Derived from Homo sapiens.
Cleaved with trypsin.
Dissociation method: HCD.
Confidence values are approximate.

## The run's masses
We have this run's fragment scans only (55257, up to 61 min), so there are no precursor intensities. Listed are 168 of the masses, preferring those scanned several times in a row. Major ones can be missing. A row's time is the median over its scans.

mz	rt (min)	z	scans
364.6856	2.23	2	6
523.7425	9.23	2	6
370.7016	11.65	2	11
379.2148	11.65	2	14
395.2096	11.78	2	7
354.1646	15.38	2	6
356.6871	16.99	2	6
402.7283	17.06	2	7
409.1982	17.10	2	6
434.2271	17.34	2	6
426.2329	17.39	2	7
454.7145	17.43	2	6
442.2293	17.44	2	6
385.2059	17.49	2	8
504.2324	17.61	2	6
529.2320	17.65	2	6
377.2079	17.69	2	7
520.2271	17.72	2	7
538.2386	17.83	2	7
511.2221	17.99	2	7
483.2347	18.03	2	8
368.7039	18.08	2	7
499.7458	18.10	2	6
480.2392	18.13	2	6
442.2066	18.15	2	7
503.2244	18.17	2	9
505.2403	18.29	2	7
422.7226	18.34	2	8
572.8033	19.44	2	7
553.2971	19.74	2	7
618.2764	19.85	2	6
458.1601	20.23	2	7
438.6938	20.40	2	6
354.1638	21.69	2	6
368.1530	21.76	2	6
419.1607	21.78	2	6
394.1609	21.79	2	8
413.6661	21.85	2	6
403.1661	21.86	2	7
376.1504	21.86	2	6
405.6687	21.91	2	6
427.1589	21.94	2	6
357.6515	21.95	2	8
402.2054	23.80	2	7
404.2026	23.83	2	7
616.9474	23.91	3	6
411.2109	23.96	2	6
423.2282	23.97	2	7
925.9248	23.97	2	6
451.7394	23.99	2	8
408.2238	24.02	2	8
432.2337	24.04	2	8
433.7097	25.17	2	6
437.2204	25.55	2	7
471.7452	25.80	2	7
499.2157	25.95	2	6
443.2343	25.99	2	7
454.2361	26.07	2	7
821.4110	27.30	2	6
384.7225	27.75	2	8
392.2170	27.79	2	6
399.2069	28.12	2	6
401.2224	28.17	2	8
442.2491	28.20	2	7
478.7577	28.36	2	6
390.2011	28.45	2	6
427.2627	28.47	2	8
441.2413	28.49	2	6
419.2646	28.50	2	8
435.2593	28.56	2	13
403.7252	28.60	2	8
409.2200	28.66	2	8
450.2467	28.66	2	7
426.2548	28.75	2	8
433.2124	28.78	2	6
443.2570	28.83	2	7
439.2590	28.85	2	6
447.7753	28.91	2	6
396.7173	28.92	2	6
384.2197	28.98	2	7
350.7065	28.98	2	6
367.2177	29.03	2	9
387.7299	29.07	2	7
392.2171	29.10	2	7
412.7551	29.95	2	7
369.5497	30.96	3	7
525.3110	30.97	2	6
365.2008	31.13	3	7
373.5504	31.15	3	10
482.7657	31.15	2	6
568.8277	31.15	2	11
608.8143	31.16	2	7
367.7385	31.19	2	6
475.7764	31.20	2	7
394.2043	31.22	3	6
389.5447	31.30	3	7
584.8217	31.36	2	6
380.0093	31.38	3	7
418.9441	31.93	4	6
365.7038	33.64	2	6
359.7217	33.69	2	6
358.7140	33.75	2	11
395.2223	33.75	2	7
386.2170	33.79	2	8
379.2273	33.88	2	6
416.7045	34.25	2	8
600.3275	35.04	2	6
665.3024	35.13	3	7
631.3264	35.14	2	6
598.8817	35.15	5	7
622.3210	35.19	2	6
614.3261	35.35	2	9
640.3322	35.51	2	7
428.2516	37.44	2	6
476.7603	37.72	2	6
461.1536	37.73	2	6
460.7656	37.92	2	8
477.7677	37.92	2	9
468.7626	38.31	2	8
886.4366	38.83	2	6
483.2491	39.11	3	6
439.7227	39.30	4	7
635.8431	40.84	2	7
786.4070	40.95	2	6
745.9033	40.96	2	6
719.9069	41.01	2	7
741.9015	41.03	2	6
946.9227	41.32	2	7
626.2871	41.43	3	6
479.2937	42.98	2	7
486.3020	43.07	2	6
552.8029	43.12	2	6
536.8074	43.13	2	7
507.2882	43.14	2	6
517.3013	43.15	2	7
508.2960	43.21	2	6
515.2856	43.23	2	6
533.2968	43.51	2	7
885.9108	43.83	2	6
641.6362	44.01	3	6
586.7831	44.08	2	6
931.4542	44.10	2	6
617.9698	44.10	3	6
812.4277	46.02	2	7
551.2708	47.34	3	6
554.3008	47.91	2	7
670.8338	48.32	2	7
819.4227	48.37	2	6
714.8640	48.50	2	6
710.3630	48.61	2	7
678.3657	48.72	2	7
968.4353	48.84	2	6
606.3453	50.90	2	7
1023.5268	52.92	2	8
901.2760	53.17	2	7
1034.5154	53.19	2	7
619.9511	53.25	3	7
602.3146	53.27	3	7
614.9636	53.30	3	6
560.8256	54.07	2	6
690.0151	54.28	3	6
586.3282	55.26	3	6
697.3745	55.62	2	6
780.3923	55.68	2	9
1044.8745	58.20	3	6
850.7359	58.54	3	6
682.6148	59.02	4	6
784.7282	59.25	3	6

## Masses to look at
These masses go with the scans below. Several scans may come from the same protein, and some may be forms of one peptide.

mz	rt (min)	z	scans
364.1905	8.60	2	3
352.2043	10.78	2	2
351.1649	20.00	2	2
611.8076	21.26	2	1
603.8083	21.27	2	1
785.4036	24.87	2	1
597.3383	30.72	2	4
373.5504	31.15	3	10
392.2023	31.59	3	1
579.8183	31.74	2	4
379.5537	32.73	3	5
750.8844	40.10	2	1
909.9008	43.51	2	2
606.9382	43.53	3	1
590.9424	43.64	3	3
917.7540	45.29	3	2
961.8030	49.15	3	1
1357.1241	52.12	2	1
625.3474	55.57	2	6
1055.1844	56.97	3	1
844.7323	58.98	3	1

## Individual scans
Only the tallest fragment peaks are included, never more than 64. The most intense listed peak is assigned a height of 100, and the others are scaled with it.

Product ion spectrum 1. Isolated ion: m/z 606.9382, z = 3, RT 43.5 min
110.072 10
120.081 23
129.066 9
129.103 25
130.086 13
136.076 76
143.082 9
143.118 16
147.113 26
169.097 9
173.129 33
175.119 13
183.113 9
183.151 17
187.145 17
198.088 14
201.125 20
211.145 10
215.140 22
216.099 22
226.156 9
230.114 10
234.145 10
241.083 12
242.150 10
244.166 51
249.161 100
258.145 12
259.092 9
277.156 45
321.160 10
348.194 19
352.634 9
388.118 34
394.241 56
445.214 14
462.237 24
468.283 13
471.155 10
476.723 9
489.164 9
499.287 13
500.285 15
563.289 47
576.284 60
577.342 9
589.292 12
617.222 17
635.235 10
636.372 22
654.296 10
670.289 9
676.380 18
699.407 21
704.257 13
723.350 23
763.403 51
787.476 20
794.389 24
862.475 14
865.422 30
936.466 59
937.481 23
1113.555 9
What each peak is:
147.113  y1 +K
670.289  y5
259.092  b2 +EE
635.235  b5 +M(ox)TQ
129.103  y1-H2O
130.086  y1-NH3
476.723  y8-NH3(2+)
241.083  b2-H2O
388.118  b3-H2O
489.164  b4-H2O
617.222  b5-H2O
704.257  b6-H2O
Proposed sequence: EEM(ox)TQSQVSITC(cam)M(diox)VK
Est. probability: 40%
Not ruled out: anything else (confidence 60%)

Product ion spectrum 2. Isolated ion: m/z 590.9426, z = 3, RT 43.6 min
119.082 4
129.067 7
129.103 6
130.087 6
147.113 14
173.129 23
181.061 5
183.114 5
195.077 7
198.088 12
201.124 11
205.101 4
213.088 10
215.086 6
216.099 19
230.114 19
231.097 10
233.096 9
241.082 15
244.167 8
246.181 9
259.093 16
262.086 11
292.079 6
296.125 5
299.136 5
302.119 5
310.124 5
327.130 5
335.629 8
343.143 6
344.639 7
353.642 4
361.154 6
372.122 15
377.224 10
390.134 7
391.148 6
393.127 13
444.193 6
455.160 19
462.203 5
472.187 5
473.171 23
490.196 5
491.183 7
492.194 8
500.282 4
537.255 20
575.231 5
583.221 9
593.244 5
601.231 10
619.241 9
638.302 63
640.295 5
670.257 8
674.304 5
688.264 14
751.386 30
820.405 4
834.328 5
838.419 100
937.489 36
What each peak is:
147.113  y1 +K
246.181  y2 +V
377.224  y3 +M
537.255  y4 +C(cam)
638.302  y5 +T
751.386  y6 +I
838.419  y7 +S
937.489  y8 +V
259.093  b2 +EE
390.134  b3 +M
491.183  b4 +T
619.241  b5 +Q
834.328  b7 +SQ
129.103  y1-H2O
130.087  y1-NH3
820.405  y7-H2O
241.082  b2-H2O
372.122  b3-H2O
473.171  b4-H2O
601.231  b5-H2O
688.264  b6-H2O
231.097  a2
173.129  internal SI-CO
183.114  internal SI-H2O
198.088  internal QS-H2O
201.124  internal SI
205.101  internal MT-CO
215.086  internal MT-H2O
216.099  internal QS
230.114  internal TQ
233.096  internal MT
262.086  internal TC(cam)
292.079  internal C(cam)M
343.143  internal MTQ-H2O
361.154  internal MTQ
391.148  internal C(cam)MV
393.127  internal TC(cam)M
462.203  internal SITC(cam)
490.196  internal EMTQ
492.194  internal TC(cam)MV
Proposed sequence: EEMTQSQVSITC(cam)MVK
Est. probability: 99%

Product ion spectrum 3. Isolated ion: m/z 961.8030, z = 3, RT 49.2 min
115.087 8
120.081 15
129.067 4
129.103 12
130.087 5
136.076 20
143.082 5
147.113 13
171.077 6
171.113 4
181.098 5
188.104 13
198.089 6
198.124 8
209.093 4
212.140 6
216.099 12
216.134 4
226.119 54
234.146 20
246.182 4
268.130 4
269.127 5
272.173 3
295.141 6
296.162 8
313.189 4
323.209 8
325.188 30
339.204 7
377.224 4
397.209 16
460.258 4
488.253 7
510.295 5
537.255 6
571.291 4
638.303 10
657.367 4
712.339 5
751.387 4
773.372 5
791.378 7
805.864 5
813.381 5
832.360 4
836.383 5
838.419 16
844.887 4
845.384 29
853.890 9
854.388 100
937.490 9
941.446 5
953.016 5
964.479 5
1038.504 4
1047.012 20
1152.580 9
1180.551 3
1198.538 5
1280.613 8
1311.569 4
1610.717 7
Against scan 2, this peptide measures about 1112.58 Da heavier. The peaks in common include scan 2's y1, y2, y3, y4, y5, y6, y7 and y8.
What each peak is:
147.113  y1 +K
246.182  y2 +V
377.224  y3 +M
537.255  y4 +C(cam)
638.303  y5 +T
751.387  y6 +I
838.419  y7 +S
937.490  y8 +V
1152.580  y10 +SQ
1047.012  y18(2+)
226.119  b2 +PQ
325.188  b3 +V
488.253  b4 +Y
791.378  b7 +TMA
129.103  y1-H2O
130.087  y1-NH3
941.446  y16-NH3(2+)
1038.504  y18-NH3(2+)
209.093  b2-NH3
571.291  b5-H2O
773.372  b7-H2O
198.124  a2
460.258  a4
188.104  internal QS-CO
198.089  internal QS-H2O
216.099  internal QS
323.209  internal PPK
712.339  internal PPKEEM
136.076  imm(Y)
Proposed sequence: PQVYTMAPPKEEMTQSQVSITC(cam)MVK
Est. probability: 99%

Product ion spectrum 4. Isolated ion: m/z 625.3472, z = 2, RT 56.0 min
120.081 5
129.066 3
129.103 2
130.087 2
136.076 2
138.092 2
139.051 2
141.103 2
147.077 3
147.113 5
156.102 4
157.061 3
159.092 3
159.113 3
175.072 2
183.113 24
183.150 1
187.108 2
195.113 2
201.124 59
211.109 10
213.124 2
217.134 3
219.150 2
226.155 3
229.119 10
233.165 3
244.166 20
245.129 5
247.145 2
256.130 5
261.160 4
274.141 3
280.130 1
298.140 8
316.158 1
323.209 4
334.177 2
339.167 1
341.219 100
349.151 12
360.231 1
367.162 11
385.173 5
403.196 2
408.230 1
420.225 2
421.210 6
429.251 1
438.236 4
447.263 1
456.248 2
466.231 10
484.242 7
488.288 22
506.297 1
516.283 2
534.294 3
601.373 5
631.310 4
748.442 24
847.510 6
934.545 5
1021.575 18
What each peak is:
147.113  y1 +K
244.166  y2 +P
341.219  y3 +P
488.288  y4 +F
601.373  y5 +I
748.442  y6 +F
847.510  y7 +V
934.545  y8 +S
1021.575  y9 +S
229.119  b2 +EV
129.103  y1-H2O
130.087  y1-NH3
226.155  y2-H2O
323.209  y3-H2O
211.109  b2-H2O
298.140  b3-H2O
385.173  b4-H2O
484.242  b5-H2O
631.310  b6-H2O
201.124  a2
147.077  internal SS-CO
157.061  internal SS-H2O
159.113  internal VS-CO
175.072  internal SS
187.108  internal VS
195.113  internal PP
217.134  internal FP-CO
219.150  internal VF-CO
233.165  internal FI-CO
245.129  internal FP
247.145  internal VF
256.130  internal VSS-H2O
261.160  internal FI
274.141  internal VSS
334.177  internal SVF
360.231  internal VFI
408.230  internal FIF
421.210  internal SSVF
447.263  internal SVFI
120.081  imm(F)
Proposed sequence: EVSSVFIFPPK
Est. probability: 99%

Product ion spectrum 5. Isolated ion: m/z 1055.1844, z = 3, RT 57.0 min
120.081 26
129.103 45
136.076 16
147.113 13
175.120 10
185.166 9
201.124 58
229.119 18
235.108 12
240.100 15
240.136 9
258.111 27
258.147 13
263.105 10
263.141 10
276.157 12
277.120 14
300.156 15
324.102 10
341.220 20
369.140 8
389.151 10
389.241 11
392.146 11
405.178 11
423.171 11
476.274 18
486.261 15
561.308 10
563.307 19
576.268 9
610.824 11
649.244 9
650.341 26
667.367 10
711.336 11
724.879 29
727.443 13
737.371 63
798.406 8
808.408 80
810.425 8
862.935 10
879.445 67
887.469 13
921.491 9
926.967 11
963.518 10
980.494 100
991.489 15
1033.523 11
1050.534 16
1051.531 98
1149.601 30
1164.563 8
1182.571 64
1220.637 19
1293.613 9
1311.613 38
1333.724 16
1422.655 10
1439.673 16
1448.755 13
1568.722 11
What each peak is:
147.113  y1 +K
276.157  y2 +E
389.241  y3 +L
476.274  y4 +S
563.307  y5 +S
650.341  y6 +S
737.371  y7 +S
808.408  y8 +A
879.445  y9 +A
980.494  y10 +T
1051.531  y11 +A
1182.571  y12 +M
1311.613  y13 +E
1439.673  y14 +Q
1568.722  y15 +E
229.119  b2 +DI
486.261  b4 +KE
727.443  b6 +KL
887.469  b7 +C(cam)
1050.534  b8 +Y
1149.601  b9 +V
1220.637  b10 +A
610.824  b10(2+)
1333.724  b11 +L
667.367  b11(2+)
1448.755  b12 +D
724.879  b12(2+)
862.935  b14(2+) +FE
926.967  b15(2+) +Q
991.489  b16(2+) +E
129.103  y1-H2O
258.147  y2-H2O
1164.563  y12-H2O
1293.613  y13-H2O
1422.655  y14-NH3
711.336  y14-H2O(2+)
201.124  a2
235.108  internal DF-CO
240.100  internal EQ-H2O
258.111  internal EQ
263.105  internal DF
263.141  internal YV
277.120  internal FE
300.156  internal ALD
324.102  internal C(cam)Y
389.151  internal QEM
392.146  internal DFE
405.178  internal FEQ
423.171  internal C(cam)YV
120.081  imm(F)
136.076  imm(Y)
Proposed sequence: DIKEKLC(cam)YVALDFEQEMATAASSSSLEK
Est. probability: 99%

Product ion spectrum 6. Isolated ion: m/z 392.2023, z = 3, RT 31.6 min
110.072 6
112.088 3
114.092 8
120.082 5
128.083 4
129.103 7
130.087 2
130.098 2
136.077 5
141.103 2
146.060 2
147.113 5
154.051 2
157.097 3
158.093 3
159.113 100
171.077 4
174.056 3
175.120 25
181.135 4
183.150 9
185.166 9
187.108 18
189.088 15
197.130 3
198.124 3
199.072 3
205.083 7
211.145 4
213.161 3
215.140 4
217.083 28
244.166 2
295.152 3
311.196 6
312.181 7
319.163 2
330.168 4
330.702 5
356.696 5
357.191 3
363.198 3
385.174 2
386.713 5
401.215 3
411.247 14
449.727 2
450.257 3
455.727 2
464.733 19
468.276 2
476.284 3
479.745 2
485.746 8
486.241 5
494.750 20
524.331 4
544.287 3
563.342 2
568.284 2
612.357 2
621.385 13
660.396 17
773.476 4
What each peak is:
175.120  y1 +R
312.181  y2 +H
411.247  y3 +V
524.331  y4 +I
621.385  y5 +P
311.196  y5(2+)
494.750  y8(2+) +SE(ca)L
330.168  y8(3+)
544.287  y9(2+) +V
187.108  b2 +SV
158.093  y1-NH3
295.152  y2-NH3
485.746  y8-H2O(2+)
486.241  y8-NH3(2+)
159.113  a2
183.150  internal LP-CO
185.166  internal IV-CO
211.145  internal LP
213.161  internal IV
110.072  imm(H)
112.088  imm(R-NH3)
Proposed sequence: SVSELPIVHR + a calcium ion in place of two protons (+37.947 Da) (site open)
Est. probability: 90%

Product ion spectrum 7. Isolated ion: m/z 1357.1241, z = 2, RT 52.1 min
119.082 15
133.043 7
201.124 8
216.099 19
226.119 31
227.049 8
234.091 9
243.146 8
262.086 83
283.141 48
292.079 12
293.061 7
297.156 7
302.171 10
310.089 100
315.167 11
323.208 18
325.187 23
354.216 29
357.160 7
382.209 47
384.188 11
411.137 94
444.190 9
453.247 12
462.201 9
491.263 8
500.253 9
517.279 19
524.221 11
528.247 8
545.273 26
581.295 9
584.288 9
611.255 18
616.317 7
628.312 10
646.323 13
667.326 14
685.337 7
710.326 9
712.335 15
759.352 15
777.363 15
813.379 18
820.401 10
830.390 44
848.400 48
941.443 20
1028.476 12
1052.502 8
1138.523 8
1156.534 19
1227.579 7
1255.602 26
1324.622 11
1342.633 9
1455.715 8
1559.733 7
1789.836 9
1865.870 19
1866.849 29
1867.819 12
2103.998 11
What each peak is:
310.089  y2 +C(cam)M
411.137  y3 +T
524.221  y4 +I
611.255  y5 +S
710.326  y6 +V
283.141  b3 +GPQ
382.209  b4 +V
545.273  b5 +Y
646.323  b6 +T
777.363  b7 +M
848.400  b8 +A
1559.733  b14
292.079  y2-H2O
528.247  b5-NH3
628.312  b6-H2O
759.352  b7-H2O
830.390  b8-H2O
354.216  a4
517.279  a5
820.401  a8
201.124  internal SI
216.099  internal QS
226.119  internal PQ
234.091  internal TC(cam)-CO
262.086  internal TC(cam)
297.156  internal SQV-H2O
302.171  internal SIT
315.167  internal SQV
323.208  internal PPK
325.187  internal PQV
462.201  internal SITC(cam)
581.295  internal PPKEE
712.335  internal PPKEEM
133.043  imm(C(cam))
Proposed sequence: GPQVYTMAPPKEEMTQSQVSITC(cam)M
Est. probability: 99%

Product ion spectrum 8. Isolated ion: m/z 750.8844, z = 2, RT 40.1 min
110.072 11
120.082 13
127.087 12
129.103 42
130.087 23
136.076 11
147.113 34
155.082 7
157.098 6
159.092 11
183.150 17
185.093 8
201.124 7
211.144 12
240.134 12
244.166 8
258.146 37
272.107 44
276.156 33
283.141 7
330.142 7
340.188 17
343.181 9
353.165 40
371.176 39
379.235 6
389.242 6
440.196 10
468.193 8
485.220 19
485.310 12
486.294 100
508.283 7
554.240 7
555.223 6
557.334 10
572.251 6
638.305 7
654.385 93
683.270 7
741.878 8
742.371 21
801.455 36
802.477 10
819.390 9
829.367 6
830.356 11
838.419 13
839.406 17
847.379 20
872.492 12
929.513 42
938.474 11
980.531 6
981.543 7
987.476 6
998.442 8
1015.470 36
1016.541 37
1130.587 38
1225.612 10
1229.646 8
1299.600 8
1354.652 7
What each peak is:
147.113  y1 +K
276.156  y2 +E
389.242  y3 +I
486.294  y4 +P
557.334  y5 +A
654.385  y6 +P
801.455  y7 +F
872.492  y8 +A
929.513  y9 +G
1016.541  y10 +S
1130.587  y11 +N
1229.646  y12 +V
272.107  b2 +C(pyrocam)K
371.176  b3 +V
485.220  b4 +N
572.251  b5 +S
847.379  b8 +GAF
1015.470  b10 +PA
1225.612  b12 +PI
1354.652  b13 +E
129.103  y1-H2O
130.087  y1-NH3
258.146  y2-H2O
353.165  b3-H2O
468.193  b4-NH3
554.240  b5-H2O
555.223  b5-NH3
829.367  b8-H2O
830.356  b8-NH3
998.442  b10-NH3
343.181  a3
819.390  a8
987.476  a10
741.878  precursor-H2O(2+)
742.371  precursor-NH3(2+)
183.150  internal PI-CO
211.144  internal PI
330.142  internal NSGA
340.188  internal PIE
379.235  internal PAPI
120.082  imm(F)
Proposed sequence: C(pyrocam)KVNSGAFPAPIEK
Est. probability: 75%
Not ruled out: anything else (confidence 25%)

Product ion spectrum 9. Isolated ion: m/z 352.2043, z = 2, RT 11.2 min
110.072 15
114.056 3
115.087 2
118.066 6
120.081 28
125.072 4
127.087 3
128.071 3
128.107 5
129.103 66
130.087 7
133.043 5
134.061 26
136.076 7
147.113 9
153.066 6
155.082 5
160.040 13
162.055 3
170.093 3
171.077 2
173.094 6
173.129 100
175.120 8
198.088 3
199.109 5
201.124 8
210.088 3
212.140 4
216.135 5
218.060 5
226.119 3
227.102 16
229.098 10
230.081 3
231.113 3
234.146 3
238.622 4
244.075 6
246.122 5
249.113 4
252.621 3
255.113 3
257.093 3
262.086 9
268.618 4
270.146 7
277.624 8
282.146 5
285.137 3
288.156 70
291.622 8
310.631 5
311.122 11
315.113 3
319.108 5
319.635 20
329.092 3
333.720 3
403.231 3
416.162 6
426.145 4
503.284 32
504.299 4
What each peak is: none made
Proposed sequence: no reliable match

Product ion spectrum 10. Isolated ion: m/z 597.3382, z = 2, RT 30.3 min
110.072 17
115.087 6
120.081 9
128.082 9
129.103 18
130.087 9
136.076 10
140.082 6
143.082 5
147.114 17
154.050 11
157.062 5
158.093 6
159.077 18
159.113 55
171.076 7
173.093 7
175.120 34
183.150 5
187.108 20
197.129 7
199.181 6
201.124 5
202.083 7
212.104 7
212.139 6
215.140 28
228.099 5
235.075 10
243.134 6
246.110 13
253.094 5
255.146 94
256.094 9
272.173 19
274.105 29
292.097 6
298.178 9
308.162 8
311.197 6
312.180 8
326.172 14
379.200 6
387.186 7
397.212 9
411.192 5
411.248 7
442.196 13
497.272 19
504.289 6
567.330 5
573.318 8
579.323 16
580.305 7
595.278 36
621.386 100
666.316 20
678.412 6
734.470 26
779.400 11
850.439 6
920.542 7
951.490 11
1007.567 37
Relative to scan 6, the neutral mass is about 19.08 Da heavier. The peaks in common include that scan's b2, y1, y2, y3, y5 and y5(2+). Moved by the same mass, divided by the ion's charge: scan 6's y8(2+) to 504.289.
What each peak is:
175.120  y1 +R
312.180  y2 +H
411.248  y3 +V
621.386  y5 +PI
311.197  y5(2+)
734.470  y6 +L
920.542  y7 +E(cam)
1007.567  y8 +S
504.289  y8(2+)
187.108  b2 +SV
158.093  y1-NH3
442.196  b4-H2O
159.113  a2
379.200  internal E(cam)LP-H2O
397.212  internal E(cam)LP
110.072  imm(H)
Proposed sequence: SVSE(cam)LPIVHR
Est. probability: 90%

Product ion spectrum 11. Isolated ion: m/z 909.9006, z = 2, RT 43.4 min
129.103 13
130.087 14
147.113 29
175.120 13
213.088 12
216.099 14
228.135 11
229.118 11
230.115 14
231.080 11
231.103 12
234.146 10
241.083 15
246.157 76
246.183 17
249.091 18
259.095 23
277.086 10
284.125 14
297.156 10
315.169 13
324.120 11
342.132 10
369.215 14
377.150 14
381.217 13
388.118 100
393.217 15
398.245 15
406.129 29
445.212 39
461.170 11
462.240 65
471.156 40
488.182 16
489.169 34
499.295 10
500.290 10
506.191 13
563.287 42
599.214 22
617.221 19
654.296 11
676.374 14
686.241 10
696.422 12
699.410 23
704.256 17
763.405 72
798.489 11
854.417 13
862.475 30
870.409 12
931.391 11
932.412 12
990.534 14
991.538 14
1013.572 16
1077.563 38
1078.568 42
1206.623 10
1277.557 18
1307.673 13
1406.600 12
What each peak is:
147.113  y1 +K
246.183  y2 +V
870.409  y7
259.095  b2 +EE
406.129  b3 +M(ox)
129.103  y1-H2O
130.087  y1-NH3
241.083  b2-H2O
342.132  b3-CH4SO
388.118  b3-H2O
489.169  b4-H2O
617.221  b5-H2O
704.256  b6-H2O
931.391  b8-H2O
297.156  internal SQV-H2O
315.169  internal SQV
377.150  internal M(ox)TQ
506.191  internal EM(ox)TQ
Proposed sequence: EEM(ox)TQSQVSITC(cam)M(diox)VK
Est. probability: 35%
Not ruled out: anything else (confidence 65%)

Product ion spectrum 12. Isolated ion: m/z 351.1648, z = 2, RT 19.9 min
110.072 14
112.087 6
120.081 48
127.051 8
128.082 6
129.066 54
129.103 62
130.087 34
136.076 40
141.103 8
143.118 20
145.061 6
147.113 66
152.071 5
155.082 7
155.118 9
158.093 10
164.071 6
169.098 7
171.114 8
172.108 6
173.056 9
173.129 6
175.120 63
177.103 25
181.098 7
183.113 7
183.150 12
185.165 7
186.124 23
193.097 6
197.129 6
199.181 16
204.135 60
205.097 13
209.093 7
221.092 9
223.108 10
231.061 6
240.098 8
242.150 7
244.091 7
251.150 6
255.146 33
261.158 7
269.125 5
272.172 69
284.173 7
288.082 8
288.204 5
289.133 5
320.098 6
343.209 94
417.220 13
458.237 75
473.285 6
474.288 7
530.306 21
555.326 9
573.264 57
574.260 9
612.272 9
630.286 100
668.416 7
What each peak is:
175.120  y1 +R
272.172  y2 +P
343.209  y3 +A
458.237  y4 +D
573.264  y5 +D
630.286  y6 +G
129.066  b2 +AG
244.091  b3 +D
158.093  y1-NH3
255.146  y2-NH3
612.272  y6-H2O
141.103  internal AP-CO
145.061  internal GD-CO
169.098  internal AP
173.056  internal GD
231.061  internal DD
288.082  internal GDD
112.087  imm(R-NH3)
Proposed sequence: AGDDAPR
Est. probability: 99%

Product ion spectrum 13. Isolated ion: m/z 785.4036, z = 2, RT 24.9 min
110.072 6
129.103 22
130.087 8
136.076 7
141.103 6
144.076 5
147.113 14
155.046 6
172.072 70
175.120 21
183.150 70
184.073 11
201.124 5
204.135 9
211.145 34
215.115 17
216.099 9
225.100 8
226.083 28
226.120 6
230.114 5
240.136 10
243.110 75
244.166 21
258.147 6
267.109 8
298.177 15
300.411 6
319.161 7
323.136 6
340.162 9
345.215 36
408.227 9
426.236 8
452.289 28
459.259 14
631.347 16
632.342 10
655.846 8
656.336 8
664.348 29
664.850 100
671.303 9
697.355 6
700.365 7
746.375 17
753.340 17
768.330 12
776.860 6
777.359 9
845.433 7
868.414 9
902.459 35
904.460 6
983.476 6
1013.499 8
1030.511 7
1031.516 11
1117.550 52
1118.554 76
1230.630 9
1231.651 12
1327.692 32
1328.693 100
What each peak is:
147.113  y1 +K
345.215  y3 +PT
459.259  y4 +N
631.347  y6 +TA
746.375  y7 +D
845.433  y8 +V
902.459  y9 +G
1030.511  y10 +Q
1117.550  y11 +S
1230.630  y12 +I
1327.692  y13 +P
664.348  y13(2+)
172.072  b2 +NG
243.110  b3 +A
340.162  b4 +P
129.103  y1-H2O
130.087  y1-NH3
1013.499  y10-NH3
155.046  b2-NH3
225.100  b3-H2O
226.083  b3-NH3
323.136  b4-NH3
144.076  a2
215.115  a3
183.150  internal PI-CO
201.124  internal IS
211.145  internal PI
216.099  internal SQ
226.120  internal GAP
298.177  internal PIS
426.236  internal PISQ
Proposed sequence: NGAPISQGVDTANPTK
Est. probability: 99%

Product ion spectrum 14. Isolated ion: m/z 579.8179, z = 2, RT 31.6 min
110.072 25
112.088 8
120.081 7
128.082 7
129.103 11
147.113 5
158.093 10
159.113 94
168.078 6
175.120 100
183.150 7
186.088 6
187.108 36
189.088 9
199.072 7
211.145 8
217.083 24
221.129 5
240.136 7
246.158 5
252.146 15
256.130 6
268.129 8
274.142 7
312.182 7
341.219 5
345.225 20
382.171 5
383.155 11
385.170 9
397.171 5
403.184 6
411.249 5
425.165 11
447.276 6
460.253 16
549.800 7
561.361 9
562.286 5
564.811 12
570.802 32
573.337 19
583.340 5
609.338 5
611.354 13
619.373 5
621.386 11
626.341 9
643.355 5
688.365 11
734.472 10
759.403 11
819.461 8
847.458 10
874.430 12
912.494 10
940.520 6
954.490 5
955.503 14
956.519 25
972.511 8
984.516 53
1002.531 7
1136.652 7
Against scan 10, this peptide measures about 35.04 Da lighter. Shared peaks include scan 10's b2, y1, y2, y3, y5 and y6.
What each peak is:
175.120  y1 +R
312.182  y2 +H
411.249  y3 +V
621.386  y5 +PI
734.472  y6 +L
187.108  b2 +SV
274.142  b3 +S
425.165  b4 +E(na)
847.458  b8
984.516  b9 +H
158.093  y1-NH3
955.503  y8-NH3
256.130  b3-H2O
159.113  a2
397.171  a4
819.461  a8
956.519  a9
183.150  internal LP-CO
211.145  internal LP
447.276  internal PIVH
110.072  imm(H)
112.088  imm(R-NH3)
Proposed sequence: SVSELPIVHR with a sodium ion in place of a proton (+21.982 Da); the site is not settled
Est. probability: 90%

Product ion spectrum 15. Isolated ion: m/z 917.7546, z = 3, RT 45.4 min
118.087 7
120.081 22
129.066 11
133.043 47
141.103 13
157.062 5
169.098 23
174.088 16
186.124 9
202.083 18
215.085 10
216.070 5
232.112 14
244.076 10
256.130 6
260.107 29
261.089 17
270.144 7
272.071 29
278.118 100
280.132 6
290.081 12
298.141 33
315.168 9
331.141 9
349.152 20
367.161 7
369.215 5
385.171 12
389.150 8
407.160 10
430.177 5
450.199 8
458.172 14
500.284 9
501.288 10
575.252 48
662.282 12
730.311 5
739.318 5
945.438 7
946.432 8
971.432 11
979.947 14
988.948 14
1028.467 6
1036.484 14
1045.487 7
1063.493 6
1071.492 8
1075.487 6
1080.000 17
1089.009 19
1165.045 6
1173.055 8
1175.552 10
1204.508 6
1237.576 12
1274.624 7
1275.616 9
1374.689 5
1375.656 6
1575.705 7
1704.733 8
What each peak is:
118.087  y1 +V
278.118  y2 +C(cam)
407.160  y3 +E
575.252  y5 +PA
662.282  y6 +S
1275.616  y11
202.083  b2 +NS
349.152  b3 +F
450.199  b4 +T
1204.508  b10
1575.705  b14
1704.733  b15 +E
945.438  b16(2+) +K(cam)
988.948  b17(2+) +S
1045.487  b18(2+) +L
1089.009  b19(2+) +S
1173.055  b21(2+) +PA
1237.576  b22(2+) +E
260.107  y2-H2O
389.150  y3-H2O
331.141  b3-H2O
730.311  b13-NH3(2+)
979.947  b17-H2O(2+)
1036.484  b18-H2O(2+)
1080.000  b19-H2O(2+)
174.088  a2
141.103  internal PA-CO
169.098  internal PA
256.130  internal SPA
272.071  internal EC(cam)-H2O
280.132  internal PAE-H2O
290.081  internal EC(cam)
298.141  internal PAE
315.168  internal EK(cam)
369.215  internal LSPA
385.171  internal SPAE
458.172  internal PAEC(cam)
120.081  imm(F)
133.043  imm(C(cam))
Proposed sequence: NSFTC(cam)QVTHEGNTVEK(cam)SLSPAEC(cam)V
Est. probability: 85%
Not ruled out: anything else (confidence 15%)

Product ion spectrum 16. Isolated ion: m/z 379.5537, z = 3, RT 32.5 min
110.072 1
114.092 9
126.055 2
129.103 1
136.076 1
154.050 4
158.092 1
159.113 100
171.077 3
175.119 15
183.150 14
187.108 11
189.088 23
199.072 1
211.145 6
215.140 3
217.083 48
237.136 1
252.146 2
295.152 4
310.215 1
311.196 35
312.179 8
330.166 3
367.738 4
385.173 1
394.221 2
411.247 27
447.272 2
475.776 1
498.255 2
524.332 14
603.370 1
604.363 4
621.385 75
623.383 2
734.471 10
Compared with scan 10, this peptide measures about 57.02 Da lighter. Recurring here: scan 10's b2, y1, y2, y3, y5, y5(2+) and y6. Moved by the same mass, divided by the ion's charge: scan 10's y8(2+) to 475.776.
What each peak is:
175.119  y1 +R
312.179  y2 +H
411.247  y3 +V
524.332  y4 +I
621.385  y5 +P
311.196  y5(2+)
734.471  y6 +L
367.738  y6(2+)
475.776  y8(2+) +SE
187.108  b2 +SV
158.092  y1-NH3
295.152  y2-NH3
394.221  y3-NH3
604.363  y5-NH3
385.173  b4-H2O
498.255  b5-H2O
159.113  a2
183.150  internal LP-CO
189.088  internal SE-CO
199.072  internal SE-H2O
211.145  internal LP
217.083  internal SE
237.136  internal VH
310.215  internal PIV
330.166  internal SEL
447.272  internal PIVH
110.072  imm(H)
Proposed sequence: SVSELPIVHR
Est. probability: 99%

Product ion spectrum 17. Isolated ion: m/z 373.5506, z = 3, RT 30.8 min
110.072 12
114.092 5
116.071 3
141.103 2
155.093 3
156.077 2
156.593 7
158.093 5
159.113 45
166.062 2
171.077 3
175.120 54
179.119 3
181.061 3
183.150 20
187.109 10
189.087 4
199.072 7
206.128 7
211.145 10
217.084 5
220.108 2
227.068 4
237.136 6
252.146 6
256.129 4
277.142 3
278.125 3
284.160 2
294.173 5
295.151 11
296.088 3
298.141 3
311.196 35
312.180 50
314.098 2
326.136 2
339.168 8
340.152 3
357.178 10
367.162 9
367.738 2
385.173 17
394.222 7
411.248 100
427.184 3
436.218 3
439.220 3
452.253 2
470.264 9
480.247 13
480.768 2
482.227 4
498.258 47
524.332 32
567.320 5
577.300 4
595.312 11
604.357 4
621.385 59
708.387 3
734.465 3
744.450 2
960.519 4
Compared with scan 16, the neutral mass is about 18.01 Da lighter. Recurring here: that scan's y1, y2, y3, y4, y5, y5(2+), y6 and y6(2+).
What each peak is:
175.120  y1 +R
312.180  y2 +H
156.593  y2(2+)
411.248  y3 +V
206.128  y3(2+)
524.332  y4 +I
621.385  y5 +P
311.196  y5(2+)
734.465  y6 +L
367.738  y6(2+)
187.109  b2 +SV
256.129  b3 +S(-h2o)
385.173  b4 +E
498.258  b5 +L
595.312  b6 +P
158.093  y1-NH3
295.151  y2-NH3
394.222  y3-NH3
604.357  y5-NH3
367.162  b4-H2O
480.247  b5-H2O
577.300  b6-H2O
159.113  a2
357.178  a4
470.264  a5
567.320  a6
171.077  internal S(-h2o)E-CO
181.061  internal S(-h2o)E-H2O
183.150  internal LP-CO
199.072  internal S(-h2o)E
211.145  internal LP
237.136  internal VH
298.141  internal VS(-h2o)E
110.072  imm(H)
Proposed sequence: SVS(-h2o)ELPIVHR
Est. probability: 50%
Not ruled out: SVSE(-h2o)LPIVHR (confidence 35%); anything else (confidence 15%)
Positional isomers that this scan does not fully resolve.

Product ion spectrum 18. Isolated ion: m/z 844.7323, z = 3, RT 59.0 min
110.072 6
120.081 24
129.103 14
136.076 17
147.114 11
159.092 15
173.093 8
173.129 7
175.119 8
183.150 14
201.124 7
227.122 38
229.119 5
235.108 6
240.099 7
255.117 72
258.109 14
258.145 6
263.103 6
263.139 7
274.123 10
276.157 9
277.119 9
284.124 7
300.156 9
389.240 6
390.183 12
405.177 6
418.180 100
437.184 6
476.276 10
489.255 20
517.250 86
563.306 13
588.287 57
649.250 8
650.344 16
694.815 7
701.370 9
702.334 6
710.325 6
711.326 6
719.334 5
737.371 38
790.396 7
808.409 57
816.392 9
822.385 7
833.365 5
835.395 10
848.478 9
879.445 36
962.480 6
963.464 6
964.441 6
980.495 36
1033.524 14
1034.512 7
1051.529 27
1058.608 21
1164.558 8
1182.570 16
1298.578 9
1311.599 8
What each peak is: none made
Proposed sequence: none found

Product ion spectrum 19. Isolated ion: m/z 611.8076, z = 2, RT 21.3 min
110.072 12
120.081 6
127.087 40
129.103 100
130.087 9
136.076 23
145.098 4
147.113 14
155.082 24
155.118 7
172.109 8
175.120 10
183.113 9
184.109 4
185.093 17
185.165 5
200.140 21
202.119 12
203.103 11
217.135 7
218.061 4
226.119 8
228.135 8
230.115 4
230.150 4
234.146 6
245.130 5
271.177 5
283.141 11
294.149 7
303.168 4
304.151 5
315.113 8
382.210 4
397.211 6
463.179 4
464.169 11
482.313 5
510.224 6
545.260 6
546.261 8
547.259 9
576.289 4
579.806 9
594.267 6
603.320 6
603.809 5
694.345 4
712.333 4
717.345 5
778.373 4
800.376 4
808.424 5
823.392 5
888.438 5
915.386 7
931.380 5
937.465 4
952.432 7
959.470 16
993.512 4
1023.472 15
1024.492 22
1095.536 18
What each peak is: none made
Proposed sequence: not identified

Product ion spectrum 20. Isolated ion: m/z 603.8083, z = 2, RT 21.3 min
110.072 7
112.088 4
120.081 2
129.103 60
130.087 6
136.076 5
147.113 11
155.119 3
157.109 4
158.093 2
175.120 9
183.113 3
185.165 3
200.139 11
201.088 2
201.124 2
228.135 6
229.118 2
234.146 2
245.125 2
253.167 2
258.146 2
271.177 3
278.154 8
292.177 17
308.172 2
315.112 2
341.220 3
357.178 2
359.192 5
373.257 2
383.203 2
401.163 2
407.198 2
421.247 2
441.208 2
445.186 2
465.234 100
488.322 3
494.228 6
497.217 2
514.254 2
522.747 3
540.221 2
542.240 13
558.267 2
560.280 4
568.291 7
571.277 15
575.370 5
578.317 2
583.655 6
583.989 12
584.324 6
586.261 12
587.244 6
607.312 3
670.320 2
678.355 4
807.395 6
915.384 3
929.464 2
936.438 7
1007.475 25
What each peak is: none made
Proposed sequence: no confident match

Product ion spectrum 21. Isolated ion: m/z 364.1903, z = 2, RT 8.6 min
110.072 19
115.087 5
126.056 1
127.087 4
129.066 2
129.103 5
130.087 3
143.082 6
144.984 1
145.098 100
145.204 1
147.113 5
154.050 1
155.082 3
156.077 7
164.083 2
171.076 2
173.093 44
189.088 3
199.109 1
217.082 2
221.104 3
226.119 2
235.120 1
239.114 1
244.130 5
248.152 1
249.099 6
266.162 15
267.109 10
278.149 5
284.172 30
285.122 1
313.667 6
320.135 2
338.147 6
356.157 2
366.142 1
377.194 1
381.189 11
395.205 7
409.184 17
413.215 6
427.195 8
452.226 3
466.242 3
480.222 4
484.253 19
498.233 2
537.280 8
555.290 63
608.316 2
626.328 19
What each peak is:
147.113  y1 +K
484.253  y4 +HAE
143.082  b2 +AA
244.130  b3 +T
381.189  b4 +H
452.226  b5 +A
129.103  y1-H2O
130.087  y1-NH3
466.242  y4-H2O
226.119  b3-H2O
115.087  a2
110.072  imm(H)
Proposed sequence: AATHAEK
Est. probability: 95%

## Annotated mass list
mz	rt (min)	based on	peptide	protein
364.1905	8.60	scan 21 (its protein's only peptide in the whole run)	AATHAEK	UTP20 (rests on one peptide)
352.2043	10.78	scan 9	no label	-
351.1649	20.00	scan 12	AGDDAPR	ACTG1 (or a close relative)
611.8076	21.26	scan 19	no label	-
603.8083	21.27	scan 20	no label	-
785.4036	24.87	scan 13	NGAPISQGVDTANPTK	-
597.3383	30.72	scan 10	SVSE(cam)LPIVHR	-
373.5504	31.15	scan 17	SVS(-h2o)ELPIVHR (site uncertain)	-
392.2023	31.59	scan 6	SVSELPIVHR with a calcium ion in place of two protons (+37.947 Da) (unlocalised)	-
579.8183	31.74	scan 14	SVSELPIVHR + a sodium ion in place of a proton (+21.982 Da) (site open)	-
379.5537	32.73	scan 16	SVSELPIVHR	-
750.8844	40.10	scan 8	C(pyrocam)KVNSGAFPAPIEK (uncertain)	-
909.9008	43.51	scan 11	EEM(ox)TQSQVSITC(cam)M(diox)VK (only a guess)	-
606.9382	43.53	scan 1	EEM(ox)TQSQVSITC(cam)M(diox)VK (only a guess)	-
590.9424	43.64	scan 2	EEMTQSQVSITC(cam)MVK	-
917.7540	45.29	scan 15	NSFTC(cam)QVTHEGNTVEK(cam)SLSPAEC(cam)V	-
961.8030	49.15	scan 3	PQVYTMAPPKEEMTQSQVSITC(cam)MVK	-
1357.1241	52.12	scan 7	GPQVYTMAPPKEEMTQSQVSITC(cam)M	-
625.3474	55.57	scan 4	EVSSVFIFPPK	-
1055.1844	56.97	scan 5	DIKEKLC(cam)YVALDFEQEMATAASSSSLEK	ACTG1 (or a close relative)
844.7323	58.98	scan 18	no label	-

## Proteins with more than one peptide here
- Scans 5 and 12: 2 peptides of Actin, cytoplasmic 2 (ACTG1, P63261). These scans cover residues 22-28 and 211-238 of its 375 residues. Each could also come from a close relative.